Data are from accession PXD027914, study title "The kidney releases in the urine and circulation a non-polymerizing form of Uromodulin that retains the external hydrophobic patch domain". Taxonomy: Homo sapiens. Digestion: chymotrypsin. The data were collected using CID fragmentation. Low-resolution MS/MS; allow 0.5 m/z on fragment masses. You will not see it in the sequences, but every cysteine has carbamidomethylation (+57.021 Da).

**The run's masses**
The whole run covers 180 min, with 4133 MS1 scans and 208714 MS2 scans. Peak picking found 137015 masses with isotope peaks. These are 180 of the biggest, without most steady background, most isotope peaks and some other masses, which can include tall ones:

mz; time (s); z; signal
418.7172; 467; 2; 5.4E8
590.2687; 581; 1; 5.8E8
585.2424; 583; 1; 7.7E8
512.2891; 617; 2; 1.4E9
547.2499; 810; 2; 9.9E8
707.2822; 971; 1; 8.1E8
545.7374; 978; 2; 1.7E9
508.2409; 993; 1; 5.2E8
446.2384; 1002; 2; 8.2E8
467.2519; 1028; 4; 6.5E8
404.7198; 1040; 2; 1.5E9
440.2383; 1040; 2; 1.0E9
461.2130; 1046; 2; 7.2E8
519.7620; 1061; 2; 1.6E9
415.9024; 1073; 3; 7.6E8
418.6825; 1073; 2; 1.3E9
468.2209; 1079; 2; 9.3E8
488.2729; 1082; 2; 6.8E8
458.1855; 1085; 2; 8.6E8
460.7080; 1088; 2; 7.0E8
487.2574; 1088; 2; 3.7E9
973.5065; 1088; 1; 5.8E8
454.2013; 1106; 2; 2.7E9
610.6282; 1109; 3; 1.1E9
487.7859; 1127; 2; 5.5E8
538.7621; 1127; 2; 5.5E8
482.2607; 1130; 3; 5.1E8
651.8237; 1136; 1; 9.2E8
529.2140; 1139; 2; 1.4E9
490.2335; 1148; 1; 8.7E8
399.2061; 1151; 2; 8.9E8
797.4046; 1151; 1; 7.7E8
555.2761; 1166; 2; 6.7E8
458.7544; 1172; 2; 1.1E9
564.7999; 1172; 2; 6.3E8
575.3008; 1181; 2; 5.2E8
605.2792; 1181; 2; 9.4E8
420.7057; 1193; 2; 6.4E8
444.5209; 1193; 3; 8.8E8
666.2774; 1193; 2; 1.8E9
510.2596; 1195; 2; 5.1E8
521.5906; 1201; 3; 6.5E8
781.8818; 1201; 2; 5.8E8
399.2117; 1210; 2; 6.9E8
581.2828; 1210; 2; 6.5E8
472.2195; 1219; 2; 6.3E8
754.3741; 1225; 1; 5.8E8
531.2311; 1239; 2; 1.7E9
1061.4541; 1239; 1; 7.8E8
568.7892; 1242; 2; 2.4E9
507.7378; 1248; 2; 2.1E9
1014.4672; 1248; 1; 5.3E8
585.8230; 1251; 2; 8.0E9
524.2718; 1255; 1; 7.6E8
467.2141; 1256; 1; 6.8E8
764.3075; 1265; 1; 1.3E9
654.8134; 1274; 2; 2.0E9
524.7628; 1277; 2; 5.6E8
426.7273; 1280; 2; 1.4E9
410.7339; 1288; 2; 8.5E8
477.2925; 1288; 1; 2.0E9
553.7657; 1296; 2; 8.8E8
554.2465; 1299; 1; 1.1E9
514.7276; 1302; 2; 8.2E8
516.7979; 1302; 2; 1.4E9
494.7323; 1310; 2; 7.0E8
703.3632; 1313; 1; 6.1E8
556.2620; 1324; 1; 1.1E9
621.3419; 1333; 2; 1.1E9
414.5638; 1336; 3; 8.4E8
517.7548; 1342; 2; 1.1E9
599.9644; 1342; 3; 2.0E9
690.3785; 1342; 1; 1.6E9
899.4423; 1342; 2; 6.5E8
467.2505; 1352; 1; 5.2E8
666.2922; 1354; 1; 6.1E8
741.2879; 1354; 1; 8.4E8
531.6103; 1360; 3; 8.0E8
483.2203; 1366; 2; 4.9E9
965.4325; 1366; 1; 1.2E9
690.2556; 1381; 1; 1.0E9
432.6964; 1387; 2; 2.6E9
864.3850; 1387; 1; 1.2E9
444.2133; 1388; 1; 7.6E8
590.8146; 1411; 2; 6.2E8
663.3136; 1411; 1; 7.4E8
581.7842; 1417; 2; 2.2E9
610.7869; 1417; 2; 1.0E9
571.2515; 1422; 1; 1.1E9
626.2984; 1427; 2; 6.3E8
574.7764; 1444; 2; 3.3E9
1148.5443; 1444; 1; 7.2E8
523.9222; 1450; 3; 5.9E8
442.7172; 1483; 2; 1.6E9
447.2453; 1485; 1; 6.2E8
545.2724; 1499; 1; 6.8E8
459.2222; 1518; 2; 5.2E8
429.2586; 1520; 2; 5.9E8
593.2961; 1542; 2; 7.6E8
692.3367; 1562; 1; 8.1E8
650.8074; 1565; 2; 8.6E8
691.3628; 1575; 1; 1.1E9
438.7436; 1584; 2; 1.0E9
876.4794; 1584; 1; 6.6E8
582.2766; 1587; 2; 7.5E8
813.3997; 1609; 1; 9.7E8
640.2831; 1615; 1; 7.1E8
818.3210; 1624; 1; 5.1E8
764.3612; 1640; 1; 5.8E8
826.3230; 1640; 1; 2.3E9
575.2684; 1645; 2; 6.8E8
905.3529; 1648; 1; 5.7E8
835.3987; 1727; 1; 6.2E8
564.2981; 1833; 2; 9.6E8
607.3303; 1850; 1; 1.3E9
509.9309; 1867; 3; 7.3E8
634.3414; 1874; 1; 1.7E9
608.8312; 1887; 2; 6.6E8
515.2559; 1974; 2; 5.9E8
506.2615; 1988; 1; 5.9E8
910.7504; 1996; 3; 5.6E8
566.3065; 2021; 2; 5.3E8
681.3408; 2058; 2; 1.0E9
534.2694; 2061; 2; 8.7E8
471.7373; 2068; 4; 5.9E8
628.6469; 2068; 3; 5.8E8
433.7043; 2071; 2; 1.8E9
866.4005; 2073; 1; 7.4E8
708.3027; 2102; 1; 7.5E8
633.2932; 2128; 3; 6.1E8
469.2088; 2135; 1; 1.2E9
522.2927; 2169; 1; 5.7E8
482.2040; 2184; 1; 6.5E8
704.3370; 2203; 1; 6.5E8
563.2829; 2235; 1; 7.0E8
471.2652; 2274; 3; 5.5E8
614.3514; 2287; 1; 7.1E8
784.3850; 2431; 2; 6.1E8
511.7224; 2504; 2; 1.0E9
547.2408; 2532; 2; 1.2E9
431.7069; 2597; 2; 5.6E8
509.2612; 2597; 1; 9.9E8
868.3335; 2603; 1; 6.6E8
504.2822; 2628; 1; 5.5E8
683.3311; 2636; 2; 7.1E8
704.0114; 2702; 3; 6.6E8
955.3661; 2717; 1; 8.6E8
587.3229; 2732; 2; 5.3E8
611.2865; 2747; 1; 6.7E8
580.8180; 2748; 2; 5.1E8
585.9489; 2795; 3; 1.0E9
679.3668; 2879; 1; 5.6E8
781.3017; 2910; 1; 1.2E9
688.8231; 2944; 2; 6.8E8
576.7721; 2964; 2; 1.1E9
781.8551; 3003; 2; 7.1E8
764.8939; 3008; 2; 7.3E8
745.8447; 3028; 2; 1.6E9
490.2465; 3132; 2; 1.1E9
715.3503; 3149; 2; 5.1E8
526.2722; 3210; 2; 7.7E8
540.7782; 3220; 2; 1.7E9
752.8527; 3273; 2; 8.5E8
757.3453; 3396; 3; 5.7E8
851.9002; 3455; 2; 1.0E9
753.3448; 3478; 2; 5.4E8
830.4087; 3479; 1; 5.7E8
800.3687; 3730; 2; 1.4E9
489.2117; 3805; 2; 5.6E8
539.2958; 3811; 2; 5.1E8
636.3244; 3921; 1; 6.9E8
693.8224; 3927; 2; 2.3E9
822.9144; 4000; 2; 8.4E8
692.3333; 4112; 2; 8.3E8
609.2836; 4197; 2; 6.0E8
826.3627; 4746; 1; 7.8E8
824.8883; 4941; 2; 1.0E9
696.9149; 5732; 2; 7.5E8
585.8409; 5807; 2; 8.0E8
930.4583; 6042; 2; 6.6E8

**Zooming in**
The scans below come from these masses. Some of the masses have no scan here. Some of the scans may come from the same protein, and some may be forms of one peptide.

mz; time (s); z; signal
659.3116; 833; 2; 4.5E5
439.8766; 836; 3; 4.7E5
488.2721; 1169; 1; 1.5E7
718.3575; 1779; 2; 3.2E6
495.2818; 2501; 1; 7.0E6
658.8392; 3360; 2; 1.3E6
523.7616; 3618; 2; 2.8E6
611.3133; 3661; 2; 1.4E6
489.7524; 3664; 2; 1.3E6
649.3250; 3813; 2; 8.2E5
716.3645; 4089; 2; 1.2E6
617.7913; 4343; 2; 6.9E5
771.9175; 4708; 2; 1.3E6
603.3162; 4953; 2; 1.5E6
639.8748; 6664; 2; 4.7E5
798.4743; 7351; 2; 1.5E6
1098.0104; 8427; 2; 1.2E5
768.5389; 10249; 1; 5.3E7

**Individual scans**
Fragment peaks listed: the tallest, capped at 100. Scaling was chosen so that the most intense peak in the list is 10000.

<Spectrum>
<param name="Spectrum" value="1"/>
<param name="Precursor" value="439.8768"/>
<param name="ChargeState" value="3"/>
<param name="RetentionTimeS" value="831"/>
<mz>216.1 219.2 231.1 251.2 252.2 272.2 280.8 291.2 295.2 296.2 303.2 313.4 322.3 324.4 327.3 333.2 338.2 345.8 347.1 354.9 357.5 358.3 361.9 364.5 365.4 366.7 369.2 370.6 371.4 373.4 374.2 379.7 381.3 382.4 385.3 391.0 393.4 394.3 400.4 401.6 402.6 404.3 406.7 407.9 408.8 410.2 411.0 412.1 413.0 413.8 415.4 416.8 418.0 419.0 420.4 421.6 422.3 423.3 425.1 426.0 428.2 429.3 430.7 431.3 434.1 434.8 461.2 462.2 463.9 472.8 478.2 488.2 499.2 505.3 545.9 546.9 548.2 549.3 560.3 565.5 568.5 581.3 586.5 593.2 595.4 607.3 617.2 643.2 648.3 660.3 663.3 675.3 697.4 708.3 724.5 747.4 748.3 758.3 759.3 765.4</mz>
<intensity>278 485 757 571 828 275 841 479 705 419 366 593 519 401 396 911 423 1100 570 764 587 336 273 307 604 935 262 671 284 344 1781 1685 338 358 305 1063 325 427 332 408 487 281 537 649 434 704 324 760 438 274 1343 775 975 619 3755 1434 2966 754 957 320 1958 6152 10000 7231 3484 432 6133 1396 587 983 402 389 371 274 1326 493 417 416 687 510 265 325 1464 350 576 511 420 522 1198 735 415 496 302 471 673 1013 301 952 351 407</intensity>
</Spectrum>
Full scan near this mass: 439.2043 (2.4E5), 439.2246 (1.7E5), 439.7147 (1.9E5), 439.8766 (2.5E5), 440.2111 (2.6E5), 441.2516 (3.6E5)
Identified fragments:
y2: 303.2
y3: 374.2
y4: 461.2
y5: 560.3
y5++: 280.8
y6: 675.3
y8++: 430.7
b6: 643.2
b7: 758.3
b7++: 379.7
b8++: 429.3
b9++: 472.8
b11++: 586.5
b8-H2O++: 420.4
prec-H2O+++: 434.1
y4 iso1: 462.2
b7 iso1: 759.3
Possible peptides:
* ERGDGQDVSARQ (confidence 0.99)

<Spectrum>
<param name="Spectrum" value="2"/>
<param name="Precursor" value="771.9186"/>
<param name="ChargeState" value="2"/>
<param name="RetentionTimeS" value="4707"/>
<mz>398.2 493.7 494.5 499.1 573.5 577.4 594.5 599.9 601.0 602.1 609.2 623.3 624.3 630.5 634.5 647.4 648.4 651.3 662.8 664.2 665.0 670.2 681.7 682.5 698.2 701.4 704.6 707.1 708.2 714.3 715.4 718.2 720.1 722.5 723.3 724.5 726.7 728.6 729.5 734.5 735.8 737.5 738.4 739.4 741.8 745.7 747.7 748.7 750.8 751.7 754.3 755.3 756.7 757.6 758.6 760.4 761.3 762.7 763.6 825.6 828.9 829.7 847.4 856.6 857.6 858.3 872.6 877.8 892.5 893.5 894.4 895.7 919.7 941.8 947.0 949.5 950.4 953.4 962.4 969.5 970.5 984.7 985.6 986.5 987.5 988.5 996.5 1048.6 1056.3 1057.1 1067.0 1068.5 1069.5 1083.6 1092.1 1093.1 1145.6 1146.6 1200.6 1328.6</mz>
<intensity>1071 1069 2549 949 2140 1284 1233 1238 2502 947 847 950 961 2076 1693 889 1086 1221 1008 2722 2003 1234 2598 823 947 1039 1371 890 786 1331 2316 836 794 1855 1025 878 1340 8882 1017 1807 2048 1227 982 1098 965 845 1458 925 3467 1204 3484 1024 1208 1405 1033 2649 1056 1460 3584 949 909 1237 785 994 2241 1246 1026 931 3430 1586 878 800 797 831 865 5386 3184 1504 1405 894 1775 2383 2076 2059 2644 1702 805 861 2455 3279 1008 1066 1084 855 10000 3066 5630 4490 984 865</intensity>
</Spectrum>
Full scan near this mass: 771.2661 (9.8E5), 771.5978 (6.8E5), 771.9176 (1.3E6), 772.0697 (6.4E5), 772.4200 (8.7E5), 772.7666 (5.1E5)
Identified fragments:
y7: 892.5
y8: 949.5
y9: 1048.6
y10: 1145.6
y13++: 715.4
b4: 398.2
b6: 594.5
b7: 651.3
y5-H2O: 648.4
b6-NH3: 577.4
y7 iso1: 893.5
y8 iso1: 950.4
y10 iso1: 1146.6
Possible peptides:
* IGLNPVGPESQIRY (confidence 0.99)

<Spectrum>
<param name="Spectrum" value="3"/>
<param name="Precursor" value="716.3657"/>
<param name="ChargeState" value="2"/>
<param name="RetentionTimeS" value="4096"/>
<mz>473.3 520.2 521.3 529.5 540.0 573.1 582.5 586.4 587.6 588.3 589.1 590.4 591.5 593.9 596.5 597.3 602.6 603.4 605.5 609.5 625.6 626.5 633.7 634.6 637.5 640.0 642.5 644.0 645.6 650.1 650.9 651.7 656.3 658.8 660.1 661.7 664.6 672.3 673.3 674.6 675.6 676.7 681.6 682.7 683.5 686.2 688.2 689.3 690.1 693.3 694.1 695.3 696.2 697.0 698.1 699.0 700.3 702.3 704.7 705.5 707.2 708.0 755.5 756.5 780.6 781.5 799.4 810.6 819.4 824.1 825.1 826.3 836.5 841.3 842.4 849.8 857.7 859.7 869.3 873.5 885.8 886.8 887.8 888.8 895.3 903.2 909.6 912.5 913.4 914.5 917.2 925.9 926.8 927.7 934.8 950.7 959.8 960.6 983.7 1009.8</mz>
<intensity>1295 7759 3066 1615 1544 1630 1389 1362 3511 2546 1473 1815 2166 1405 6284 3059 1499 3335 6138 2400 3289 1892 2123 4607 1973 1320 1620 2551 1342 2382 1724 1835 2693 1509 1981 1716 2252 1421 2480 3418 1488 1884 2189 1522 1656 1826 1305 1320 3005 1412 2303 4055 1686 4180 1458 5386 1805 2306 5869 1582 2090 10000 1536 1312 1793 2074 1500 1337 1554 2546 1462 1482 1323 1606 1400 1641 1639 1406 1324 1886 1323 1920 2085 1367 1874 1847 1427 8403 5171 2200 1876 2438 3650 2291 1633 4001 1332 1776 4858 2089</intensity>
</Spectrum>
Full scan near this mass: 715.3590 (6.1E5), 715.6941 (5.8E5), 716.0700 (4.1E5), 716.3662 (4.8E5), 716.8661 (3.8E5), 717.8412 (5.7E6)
Identified fragments:
y5: 520.2
y11++: 603.4
b8: 912.5
y5 iso1: 521.3
b8 iso1: 913.4
Possible peptides:
* LIDRNDNAPSIGF (confidence 0.99)

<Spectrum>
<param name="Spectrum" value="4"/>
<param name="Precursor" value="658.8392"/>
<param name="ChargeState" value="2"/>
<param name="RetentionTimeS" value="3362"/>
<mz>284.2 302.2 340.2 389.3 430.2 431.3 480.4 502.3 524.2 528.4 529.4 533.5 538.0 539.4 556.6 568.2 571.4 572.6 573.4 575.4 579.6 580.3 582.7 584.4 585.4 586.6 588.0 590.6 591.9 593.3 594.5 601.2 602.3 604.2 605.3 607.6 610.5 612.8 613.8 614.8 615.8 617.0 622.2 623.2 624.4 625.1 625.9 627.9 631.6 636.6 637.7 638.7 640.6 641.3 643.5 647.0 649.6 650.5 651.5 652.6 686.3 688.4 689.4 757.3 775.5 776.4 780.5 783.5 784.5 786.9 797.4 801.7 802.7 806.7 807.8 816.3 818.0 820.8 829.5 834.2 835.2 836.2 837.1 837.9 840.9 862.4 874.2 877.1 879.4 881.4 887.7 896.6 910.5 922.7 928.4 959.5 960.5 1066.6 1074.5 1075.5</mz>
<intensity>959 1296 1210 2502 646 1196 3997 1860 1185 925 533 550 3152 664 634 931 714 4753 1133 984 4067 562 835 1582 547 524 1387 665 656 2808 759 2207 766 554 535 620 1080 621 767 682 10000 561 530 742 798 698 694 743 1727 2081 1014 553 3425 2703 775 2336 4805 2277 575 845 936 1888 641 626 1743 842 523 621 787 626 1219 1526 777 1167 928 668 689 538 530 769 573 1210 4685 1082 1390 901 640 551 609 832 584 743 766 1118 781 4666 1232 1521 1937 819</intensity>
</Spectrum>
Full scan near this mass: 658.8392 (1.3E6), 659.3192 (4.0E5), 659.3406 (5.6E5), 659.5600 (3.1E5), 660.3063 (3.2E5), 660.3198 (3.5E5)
Identified fragments:
y3: 389.3
y4: 502.3
y6: 688.4
y7: 775.5
y8: 862.4
y9: 959.5
y9++: 480.4
y10: 1074.5
y10++: 538.0
b7: 686.3
b9: 928.4
b3-H2O: 340.2
b5-H2O: 524.2
b8-H2O: 797.4
b9-H2O: 910.5
b10-H2O: 1066.6
prec-H2O++: 649.6
y6 iso1: 689.4
y7 iso1: 776.4
y9 iso1: 960.5
y10 iso1: 1075.5
Possible peptides:
* EIDPSSGEIRTL (confidence 0.99)

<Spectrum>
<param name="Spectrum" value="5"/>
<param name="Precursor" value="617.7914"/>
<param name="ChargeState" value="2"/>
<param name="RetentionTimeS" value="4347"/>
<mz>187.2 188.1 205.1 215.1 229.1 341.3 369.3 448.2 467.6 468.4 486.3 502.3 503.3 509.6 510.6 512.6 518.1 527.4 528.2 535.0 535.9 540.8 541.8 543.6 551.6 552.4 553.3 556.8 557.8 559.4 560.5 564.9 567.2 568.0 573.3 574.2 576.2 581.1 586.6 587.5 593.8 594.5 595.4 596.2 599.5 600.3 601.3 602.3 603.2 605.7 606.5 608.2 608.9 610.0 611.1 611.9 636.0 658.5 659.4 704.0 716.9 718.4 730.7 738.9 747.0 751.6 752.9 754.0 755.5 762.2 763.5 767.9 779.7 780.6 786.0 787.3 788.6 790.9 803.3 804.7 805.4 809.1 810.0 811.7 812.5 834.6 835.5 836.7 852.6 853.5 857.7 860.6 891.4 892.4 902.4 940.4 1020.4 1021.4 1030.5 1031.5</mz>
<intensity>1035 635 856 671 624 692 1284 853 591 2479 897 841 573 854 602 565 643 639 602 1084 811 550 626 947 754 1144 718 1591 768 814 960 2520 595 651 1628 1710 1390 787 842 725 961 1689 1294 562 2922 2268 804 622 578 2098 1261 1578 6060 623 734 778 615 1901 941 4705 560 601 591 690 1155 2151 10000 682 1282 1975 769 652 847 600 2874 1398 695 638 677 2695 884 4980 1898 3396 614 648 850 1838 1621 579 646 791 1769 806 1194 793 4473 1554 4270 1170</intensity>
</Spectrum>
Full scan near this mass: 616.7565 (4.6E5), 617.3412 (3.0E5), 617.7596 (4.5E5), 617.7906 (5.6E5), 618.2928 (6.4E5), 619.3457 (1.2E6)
Identified fragments:
y1: 205.1
y3: 448.2
y4: 576.2
y5: 762.2
y6: 891.4
y7: 1020.4
b2: 215.1
b6: 787.3
b7: 902.4
b8: 1030.5
a2 or y1-H2O: 187.2
prec-H2O++: 608.9
y6 iso1: 892.4
y7 iso1: 1021.4
b8 iso1: 1031.5
Possible peptides:
* TLEEWQDKW (confidence 0.99)

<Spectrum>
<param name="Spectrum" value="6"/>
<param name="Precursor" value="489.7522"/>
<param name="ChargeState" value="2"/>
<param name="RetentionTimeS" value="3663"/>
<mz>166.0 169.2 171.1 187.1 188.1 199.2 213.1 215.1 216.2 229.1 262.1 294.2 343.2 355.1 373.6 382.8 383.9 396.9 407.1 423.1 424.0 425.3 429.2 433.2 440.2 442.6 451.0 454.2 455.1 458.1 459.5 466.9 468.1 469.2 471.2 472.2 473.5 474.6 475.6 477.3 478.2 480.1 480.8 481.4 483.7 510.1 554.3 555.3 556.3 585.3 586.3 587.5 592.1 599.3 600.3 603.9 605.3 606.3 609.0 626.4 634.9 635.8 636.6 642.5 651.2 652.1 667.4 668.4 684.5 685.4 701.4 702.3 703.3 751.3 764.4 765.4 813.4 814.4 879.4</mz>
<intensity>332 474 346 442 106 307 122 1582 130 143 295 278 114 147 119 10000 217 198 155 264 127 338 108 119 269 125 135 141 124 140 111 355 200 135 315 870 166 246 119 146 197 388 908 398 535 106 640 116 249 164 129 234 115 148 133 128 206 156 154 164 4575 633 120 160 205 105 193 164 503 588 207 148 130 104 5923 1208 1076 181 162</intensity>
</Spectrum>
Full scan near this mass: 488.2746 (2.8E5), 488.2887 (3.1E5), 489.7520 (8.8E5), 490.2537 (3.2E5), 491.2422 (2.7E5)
Identified fragments:
y1: 166.0
y3: 423.1
y4: 554.3
y6: 764.4
y6++: 382.8
y7++: 440.2
b2: 215.1
b4: 425.3
b5: 556.3
b6: 685.4
b7: 813.4
a2: 187.1
prec-H2O++: 480.8
y4 iso1: 555.3
y6 iso1: 765.4
b7 iso1: 814.4
Possible peptides:
* VDPIMEKF (confidence 0.99)

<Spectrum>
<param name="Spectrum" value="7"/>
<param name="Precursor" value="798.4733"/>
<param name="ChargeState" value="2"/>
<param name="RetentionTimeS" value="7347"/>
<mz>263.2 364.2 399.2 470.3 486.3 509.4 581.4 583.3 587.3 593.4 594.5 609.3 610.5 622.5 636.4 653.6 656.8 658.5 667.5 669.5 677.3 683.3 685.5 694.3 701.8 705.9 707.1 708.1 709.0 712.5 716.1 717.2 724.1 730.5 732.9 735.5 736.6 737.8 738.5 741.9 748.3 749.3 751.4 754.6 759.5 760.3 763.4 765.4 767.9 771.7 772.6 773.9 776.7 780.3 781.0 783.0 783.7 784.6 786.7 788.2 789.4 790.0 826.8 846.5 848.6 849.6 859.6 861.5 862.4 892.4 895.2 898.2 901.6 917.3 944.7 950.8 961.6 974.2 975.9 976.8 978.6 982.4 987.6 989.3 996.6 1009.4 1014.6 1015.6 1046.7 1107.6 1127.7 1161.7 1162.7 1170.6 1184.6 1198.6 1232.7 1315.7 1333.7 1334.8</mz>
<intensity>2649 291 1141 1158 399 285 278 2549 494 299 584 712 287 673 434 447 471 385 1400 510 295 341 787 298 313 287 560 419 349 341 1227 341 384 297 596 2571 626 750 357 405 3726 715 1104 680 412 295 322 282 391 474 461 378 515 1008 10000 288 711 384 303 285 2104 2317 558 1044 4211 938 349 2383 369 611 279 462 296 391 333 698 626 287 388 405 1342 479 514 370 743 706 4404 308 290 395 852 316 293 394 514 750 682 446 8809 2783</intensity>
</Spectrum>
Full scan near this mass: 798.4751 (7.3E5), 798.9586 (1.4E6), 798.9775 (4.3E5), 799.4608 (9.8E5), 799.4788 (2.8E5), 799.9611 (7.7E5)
Identified fragments:
y2: 263.2
y3: 364.2
y7: 748.3
y8: 861.5
y11: 1184.6
b5: 509.4
b6: 622.5
b7: 735.5
b8: 848.6
b10: 1046.7
b11: 1161.7
b12: 1232.7
b13: 1333.7
b13++: 667.5
b14++: 716.1
b13-H2O: 1315.7
a6: 594.5
prec-H2O++: 789.4
b7 iso1: 736.6
y7 iso1: 749.3
b8 iso1: 849.6
y8 iso1: 862.4
b11 iso1: 1162.7
b13 iso1: 1334.8
Possible peptides:
* LLGKPIILPTDATPF (confidence 0.99)

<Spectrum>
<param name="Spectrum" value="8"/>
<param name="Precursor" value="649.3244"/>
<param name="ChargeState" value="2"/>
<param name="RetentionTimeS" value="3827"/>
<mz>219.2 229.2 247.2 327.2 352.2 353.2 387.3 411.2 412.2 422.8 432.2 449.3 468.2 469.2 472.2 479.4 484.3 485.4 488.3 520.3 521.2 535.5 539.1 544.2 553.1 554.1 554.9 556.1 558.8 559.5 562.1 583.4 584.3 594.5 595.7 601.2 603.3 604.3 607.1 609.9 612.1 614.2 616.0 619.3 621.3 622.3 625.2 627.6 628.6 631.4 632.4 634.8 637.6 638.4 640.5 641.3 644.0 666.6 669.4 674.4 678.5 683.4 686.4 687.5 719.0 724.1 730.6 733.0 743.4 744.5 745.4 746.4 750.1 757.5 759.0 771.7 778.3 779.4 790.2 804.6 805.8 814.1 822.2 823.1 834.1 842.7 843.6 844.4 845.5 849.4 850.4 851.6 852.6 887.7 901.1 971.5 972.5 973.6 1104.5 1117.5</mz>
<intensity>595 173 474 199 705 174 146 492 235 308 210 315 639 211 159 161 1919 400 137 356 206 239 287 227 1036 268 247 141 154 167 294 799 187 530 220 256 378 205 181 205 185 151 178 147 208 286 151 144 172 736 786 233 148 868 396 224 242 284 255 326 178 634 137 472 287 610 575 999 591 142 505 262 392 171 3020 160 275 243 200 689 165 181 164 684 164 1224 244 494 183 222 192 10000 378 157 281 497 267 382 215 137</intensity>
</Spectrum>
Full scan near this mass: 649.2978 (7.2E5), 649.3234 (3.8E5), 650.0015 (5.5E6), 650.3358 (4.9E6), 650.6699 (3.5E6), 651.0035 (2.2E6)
Identified fragments:
y3: 352.2
y4: 449.3
y5: 520.3
y7: 745.4
y9: 971.5
b6: 553.1
b8: 778.3
b9: 849.4
y6-NH3: 631.4
b7-H2O: 632.4
y3 iso1: 353.2
b6 iso1: 554.1
y7 iso1: 746.4
y9 iso1: 972.5
Possible peptides:
* SAPAPEPQAPGLY (confidence 0.70)
* something else (confidence 0.30)

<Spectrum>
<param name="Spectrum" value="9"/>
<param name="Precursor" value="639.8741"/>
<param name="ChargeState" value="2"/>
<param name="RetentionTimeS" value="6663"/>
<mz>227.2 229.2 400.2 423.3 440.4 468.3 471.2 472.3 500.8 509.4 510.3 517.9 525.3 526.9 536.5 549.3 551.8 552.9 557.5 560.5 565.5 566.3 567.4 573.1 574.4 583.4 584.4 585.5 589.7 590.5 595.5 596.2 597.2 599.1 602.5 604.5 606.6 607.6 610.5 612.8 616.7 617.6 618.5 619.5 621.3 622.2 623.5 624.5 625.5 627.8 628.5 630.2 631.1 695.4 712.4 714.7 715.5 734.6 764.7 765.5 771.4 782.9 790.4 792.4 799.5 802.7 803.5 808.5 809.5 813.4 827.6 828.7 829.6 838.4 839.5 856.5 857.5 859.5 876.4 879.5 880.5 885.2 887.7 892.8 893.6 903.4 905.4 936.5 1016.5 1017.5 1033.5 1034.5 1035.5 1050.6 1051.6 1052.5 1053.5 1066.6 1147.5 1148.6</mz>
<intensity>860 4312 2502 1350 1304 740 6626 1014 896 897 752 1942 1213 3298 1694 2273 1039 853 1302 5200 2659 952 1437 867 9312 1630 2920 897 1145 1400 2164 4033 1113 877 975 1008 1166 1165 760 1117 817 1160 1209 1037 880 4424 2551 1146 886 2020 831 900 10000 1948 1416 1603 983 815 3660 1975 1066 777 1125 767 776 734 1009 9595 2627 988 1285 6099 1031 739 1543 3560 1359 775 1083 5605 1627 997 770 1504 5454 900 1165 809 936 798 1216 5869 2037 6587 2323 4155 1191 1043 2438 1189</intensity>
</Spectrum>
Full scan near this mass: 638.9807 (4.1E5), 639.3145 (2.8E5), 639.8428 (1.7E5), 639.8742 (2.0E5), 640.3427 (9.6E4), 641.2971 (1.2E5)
Identified fragments:
y2: 229.2
y4: 400.2
y5: 471.2
y6: 584.4
y8: 712.4
y9: 799.5
y10: 856.5
y12: 1066.6
b4: 423.3
b6: 567.4
b8: 695.4
b9: 808.5
b10: 879.5
b11: 936.5
b12: 1050.6
y10-H2O: 838.4
y10-NH3: 839.5
b6-H2O: 549.3
b12-NH3: 1033.5
prec-H2O++: 631.1
y5 iso1: 472.3
y6 iso1: 585.5
b9 iso1: 809.5
y10 iso1: 857.5
b10 iso1: 880.5
b12 iso1: 1051.6
Possible peptides:
* VLPLGSGAIAGNPL (confidence 0.99)

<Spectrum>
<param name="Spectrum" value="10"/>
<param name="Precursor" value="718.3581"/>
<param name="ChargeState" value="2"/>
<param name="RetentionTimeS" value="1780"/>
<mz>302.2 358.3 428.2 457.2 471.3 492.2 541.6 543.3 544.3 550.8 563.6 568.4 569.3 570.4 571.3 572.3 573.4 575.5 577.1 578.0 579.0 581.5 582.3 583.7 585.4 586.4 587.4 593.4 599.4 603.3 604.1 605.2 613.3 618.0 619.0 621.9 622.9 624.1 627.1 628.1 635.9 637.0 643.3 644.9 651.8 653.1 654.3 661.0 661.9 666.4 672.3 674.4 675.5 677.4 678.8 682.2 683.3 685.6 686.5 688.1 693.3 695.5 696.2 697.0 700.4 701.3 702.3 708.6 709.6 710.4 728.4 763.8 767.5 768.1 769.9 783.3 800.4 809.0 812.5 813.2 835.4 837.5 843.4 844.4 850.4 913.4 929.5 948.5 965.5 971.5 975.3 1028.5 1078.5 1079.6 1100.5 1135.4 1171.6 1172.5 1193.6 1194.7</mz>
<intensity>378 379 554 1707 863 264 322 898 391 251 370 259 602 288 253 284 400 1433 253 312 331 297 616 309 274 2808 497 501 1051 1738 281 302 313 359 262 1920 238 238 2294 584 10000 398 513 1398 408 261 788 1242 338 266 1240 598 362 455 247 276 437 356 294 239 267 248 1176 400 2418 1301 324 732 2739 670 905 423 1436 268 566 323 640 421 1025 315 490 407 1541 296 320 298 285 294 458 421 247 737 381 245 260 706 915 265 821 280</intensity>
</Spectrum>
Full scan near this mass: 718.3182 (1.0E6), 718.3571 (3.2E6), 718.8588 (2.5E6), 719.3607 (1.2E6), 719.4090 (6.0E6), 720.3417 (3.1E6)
Identified fragments:
y5: 593.4
y8: 965.5
y9: 1078.5
y10: 1193.6
b3: 358.3
b4: 471.3
b5: 599.4
b6: 728.4
b7: 843.4
b8: 971.5
b9: 1100.5
b10: 1171.6
b10++: 586.4
b11++: 635.9
b5-NH3: 582.3
a6: 700.4
prec-H2O++: 709.6
b7 iso1: 844.4
y9 iso1: 1079.6
b10 iso1: 1172.5
y10 iso1: 1194.7
Possible peptides:
* NKDLQEDKEAVF (confidence 0.99)

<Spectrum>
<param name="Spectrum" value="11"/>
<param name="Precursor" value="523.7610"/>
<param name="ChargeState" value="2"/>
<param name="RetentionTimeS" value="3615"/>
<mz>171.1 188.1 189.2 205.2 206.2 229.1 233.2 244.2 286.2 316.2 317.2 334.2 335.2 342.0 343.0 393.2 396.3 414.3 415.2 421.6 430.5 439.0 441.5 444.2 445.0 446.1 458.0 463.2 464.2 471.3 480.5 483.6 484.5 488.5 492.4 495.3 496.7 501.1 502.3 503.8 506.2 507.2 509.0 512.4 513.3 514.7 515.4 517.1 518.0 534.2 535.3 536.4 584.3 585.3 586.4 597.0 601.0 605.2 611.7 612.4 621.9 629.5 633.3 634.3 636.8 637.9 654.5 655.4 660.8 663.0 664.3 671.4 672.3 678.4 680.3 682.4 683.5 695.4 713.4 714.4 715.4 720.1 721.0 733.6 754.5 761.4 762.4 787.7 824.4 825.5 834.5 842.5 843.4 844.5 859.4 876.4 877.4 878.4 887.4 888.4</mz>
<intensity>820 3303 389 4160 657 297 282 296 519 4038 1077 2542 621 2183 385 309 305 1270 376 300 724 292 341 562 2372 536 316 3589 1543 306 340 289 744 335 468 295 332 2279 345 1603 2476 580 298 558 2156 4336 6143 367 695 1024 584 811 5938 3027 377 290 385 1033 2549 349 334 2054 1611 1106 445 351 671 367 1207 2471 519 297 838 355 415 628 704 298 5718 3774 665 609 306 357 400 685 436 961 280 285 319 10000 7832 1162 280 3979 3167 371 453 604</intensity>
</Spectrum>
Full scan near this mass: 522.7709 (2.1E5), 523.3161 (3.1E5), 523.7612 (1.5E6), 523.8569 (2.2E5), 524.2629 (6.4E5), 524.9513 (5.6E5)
Identified fragments:
y1: 205.2
y2: 334.2
y3: 463.2
y4: 534.2
y5: 633.3
y6: 761.4
y7: 876.4
b2: 171.1
b3: 286.2
b4: 414.3
b5: 513.3
b6: 584.3
b7: 713.4
b8: 842.5
y2-H2O: 316.2
y7-NH3: 859.4
b4-H2O: 396.3
b7-H2O: 695.4
b8-H2O: 824.4
b8-NH3: 825.5
prec-H2O++: 514.7
b4 iso1: 415.2
y3 iso1: 464.2
b6 iso1: 585.3
y6 iso1: 762.4
Possible peptides:
* GLDKVAEEW (confidence 0.99)

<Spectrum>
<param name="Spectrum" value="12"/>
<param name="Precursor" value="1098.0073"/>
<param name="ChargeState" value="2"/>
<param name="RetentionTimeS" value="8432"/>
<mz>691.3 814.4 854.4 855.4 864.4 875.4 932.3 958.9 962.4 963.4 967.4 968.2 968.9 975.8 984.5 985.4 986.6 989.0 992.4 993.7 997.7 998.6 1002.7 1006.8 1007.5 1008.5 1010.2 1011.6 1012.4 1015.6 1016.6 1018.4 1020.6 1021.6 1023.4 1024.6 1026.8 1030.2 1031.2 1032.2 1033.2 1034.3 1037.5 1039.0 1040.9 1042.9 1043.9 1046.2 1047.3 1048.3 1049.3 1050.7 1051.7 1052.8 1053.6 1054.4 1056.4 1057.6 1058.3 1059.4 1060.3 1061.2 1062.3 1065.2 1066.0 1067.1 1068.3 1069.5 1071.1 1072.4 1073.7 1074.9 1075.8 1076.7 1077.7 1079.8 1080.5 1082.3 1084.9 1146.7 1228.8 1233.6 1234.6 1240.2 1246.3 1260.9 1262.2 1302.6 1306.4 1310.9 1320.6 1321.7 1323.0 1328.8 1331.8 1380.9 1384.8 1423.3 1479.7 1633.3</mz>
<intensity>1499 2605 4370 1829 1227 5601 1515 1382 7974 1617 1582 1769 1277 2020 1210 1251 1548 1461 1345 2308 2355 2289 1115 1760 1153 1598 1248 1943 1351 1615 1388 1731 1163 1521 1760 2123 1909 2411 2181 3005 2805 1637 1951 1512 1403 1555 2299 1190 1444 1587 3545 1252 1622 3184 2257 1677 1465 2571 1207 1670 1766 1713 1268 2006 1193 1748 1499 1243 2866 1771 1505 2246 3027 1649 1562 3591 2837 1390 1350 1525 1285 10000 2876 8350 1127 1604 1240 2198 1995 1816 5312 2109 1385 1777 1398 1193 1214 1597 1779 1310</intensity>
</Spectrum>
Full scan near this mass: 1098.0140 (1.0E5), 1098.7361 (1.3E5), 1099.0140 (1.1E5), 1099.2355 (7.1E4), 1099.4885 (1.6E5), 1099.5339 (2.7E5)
Identified fragments:
y8: 875.4
y9: 962.4
y11: 1146.7
y13: 1331.8
b7: 864.4
b9: 1049.3
b11: 1233.6
b12: 1320.6
b12-H2O: 1302.6
y9 iso1: 963.4
b11 iso1: 1234.6
b12 iso1: 1321.7
Possible peptides:
* [Gln->pyro-Glu]-QIHQENMGQALSPDMLATDL (confidence 0.85)
* something else (confidence 0.15)

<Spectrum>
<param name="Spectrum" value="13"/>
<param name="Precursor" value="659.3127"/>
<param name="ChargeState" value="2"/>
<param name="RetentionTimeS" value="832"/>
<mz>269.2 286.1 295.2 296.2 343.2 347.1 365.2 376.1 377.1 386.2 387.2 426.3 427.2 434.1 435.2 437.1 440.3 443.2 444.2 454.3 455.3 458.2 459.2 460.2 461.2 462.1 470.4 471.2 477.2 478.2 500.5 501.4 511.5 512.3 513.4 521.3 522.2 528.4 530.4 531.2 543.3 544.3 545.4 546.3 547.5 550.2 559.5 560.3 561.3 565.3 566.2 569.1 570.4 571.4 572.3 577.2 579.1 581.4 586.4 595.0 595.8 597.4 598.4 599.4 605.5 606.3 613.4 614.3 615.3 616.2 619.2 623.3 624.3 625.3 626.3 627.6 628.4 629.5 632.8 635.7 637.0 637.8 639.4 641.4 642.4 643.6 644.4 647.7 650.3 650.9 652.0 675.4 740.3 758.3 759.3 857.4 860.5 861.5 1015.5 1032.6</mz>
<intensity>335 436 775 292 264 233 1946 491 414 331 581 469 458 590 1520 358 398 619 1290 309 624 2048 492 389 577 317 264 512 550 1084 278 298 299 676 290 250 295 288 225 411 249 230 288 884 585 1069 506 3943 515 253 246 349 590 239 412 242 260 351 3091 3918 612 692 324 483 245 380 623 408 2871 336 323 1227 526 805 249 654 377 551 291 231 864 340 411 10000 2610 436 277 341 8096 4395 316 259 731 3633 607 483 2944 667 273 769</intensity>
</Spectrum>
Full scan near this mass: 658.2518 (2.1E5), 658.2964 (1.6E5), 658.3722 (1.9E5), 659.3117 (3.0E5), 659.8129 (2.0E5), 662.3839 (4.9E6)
Same neutral mass as scan 1, at another charge and at about the same time. Shared peaks include that scan's b7, b11++, y4, y5 and y6.
Identified fragments:
y4: 461.2
y5: 560.3
y6: 675.4
y8: 860.5
y10: 1032.6
y11++: 595.0
b3: 343.2
b4: 458.2
b7: 758.3
b8: 857.4
b11++: 586.4
y4-H2O: 443.2
y4-NH3: 444.2
y5-NH3: 543.3
b2-NH3: 269.2
b4-H2O: 440.3
b6-H2O: 625.3
b7-H2O: 740.3
a6: 615.3
prec-H2O++: 650.3
b4 iso1: 459.2
y5 iso1: 561.3
b7 iso1: 759.3
y8 iso1: 861.5
Possible peptides:
* ERGDGQDVSARQ (confidence 0.99)

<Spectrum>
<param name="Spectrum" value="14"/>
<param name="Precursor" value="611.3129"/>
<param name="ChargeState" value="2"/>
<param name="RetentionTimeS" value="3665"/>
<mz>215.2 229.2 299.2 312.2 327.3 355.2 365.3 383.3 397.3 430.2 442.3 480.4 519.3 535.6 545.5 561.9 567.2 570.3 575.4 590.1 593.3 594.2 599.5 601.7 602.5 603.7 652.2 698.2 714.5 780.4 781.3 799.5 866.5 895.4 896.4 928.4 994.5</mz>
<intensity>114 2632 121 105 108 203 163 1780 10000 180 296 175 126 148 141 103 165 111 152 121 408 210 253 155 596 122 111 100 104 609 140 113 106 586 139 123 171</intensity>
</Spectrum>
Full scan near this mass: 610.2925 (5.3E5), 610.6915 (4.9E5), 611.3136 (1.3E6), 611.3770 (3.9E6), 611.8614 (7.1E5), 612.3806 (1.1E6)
Identified fragments:
y6: 780.4
y7: 895.4
b5: 442.3
prec-H2O++: 602.5
y7 iso1: 896.4
Possible peptides:
* VGAVDPIM[Oxidation]EKF (confidence 0.90)

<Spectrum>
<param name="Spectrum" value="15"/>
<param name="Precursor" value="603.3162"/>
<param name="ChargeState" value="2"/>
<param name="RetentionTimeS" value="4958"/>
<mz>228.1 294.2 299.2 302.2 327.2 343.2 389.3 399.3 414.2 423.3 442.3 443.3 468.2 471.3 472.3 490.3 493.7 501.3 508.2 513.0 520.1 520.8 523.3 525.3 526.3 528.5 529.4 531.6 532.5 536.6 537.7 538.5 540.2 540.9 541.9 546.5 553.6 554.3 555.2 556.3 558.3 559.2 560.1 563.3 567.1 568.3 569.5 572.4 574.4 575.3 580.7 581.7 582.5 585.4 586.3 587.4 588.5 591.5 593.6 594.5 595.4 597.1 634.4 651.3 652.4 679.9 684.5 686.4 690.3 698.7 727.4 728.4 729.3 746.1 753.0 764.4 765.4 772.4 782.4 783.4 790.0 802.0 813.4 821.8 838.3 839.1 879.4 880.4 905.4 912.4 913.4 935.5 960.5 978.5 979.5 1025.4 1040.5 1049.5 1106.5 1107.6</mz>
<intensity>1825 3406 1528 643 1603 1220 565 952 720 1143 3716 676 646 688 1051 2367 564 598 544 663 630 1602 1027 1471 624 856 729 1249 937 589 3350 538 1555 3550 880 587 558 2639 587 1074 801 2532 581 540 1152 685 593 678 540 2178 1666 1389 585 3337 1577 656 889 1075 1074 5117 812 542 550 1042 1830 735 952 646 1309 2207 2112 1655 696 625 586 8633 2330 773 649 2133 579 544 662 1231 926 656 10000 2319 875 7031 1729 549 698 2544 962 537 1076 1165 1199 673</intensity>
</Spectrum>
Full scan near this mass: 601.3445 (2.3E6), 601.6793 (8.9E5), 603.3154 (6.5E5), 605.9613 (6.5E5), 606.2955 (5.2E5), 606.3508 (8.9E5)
Against scan 14, this peptide measures about 15.99 Da lighter. Shared peaks include scan 14's b5. Moved by the same mass: that scan's y6 to 764.4, y7 to 879.4.
Identified fragments:
y2: 294.2
y3: 423.3
y4: 554.3
y6: 764.4
y7: 879.4
y8: 978.5
y9: 1049.5
y9++: 525.3
y10: 1106.5
b3: 228.1
b4: 327.2
b5: 442.3
b7: 652.4
b8: 783.4
b9: 912.4
b10: 1040.5
y8-H2O: 960.5
b7-H2O: 634.4
a4: 299.2
a5: 414.2
prec-H2O++: 594.5
b5 iso1: 443.3
y4 iso1: 555.2
y7 iso1: 880.4
b9 iso1: 913.4
y8 iso1: 979.5
y10 iso1: 1107.6
Possible peptides:
* VGAVDPIMEKF (confidence 0.99)

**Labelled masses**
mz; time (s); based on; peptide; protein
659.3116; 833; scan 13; ERGDGQDVSARQ; NPR1
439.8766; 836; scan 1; ERGDGQDVSARQ; NPR1
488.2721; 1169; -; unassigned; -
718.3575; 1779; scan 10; NKDLQEDKEAVF; ASL
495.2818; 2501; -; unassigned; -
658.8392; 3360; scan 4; EIDPSSGEIRTL; PCDH17
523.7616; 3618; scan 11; GLDKVAEEW; ASL
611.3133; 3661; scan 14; VGAVDPIM[Oxidation]EKF; ASL
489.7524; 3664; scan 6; VDPIMEKF; ASL
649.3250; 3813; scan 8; SAPAPEPQAPGLY (uncertain); -
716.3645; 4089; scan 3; LIDRNDNAPSIGF; PCDH17
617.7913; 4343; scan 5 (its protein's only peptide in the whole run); TLEEWQDKW; TPMT (rests on one peptide)
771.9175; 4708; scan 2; IGLNPVGPESQIRY; BPIFB2
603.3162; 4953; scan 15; VGAVDPIMEKF; ASL
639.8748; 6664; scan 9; VLPLGSGAIAGNPL; ASL
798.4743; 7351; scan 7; LLGKPIILPTDATPF; BPIFB2
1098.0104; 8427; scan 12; [Gln->pyro-Glu]-QIHQENMGQALSPDMLATDL; ASL
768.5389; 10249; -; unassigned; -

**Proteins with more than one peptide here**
- Scans 2 and 7: 2 peptides of BPI fold-containing family B member 2 (BPIFB2, Q8N4F0). These scans cover residues 192-205 and 228-242 of its 458 residues.
- Scans 3 and 4: 2 peptides of Protocadherin-17 (PCDH17, O14917). These scans cover residues 341-353 and 637-648 of its 1159 residues.
- Scans 6, 9, 10, 11, 12, 14 and 15: 6 peptides of Argininosuccinate lyase (ASL, P04424). These scans cover residues 14-24, 66-74, 196-209, 322-333 and 354-373 of its 464 residues.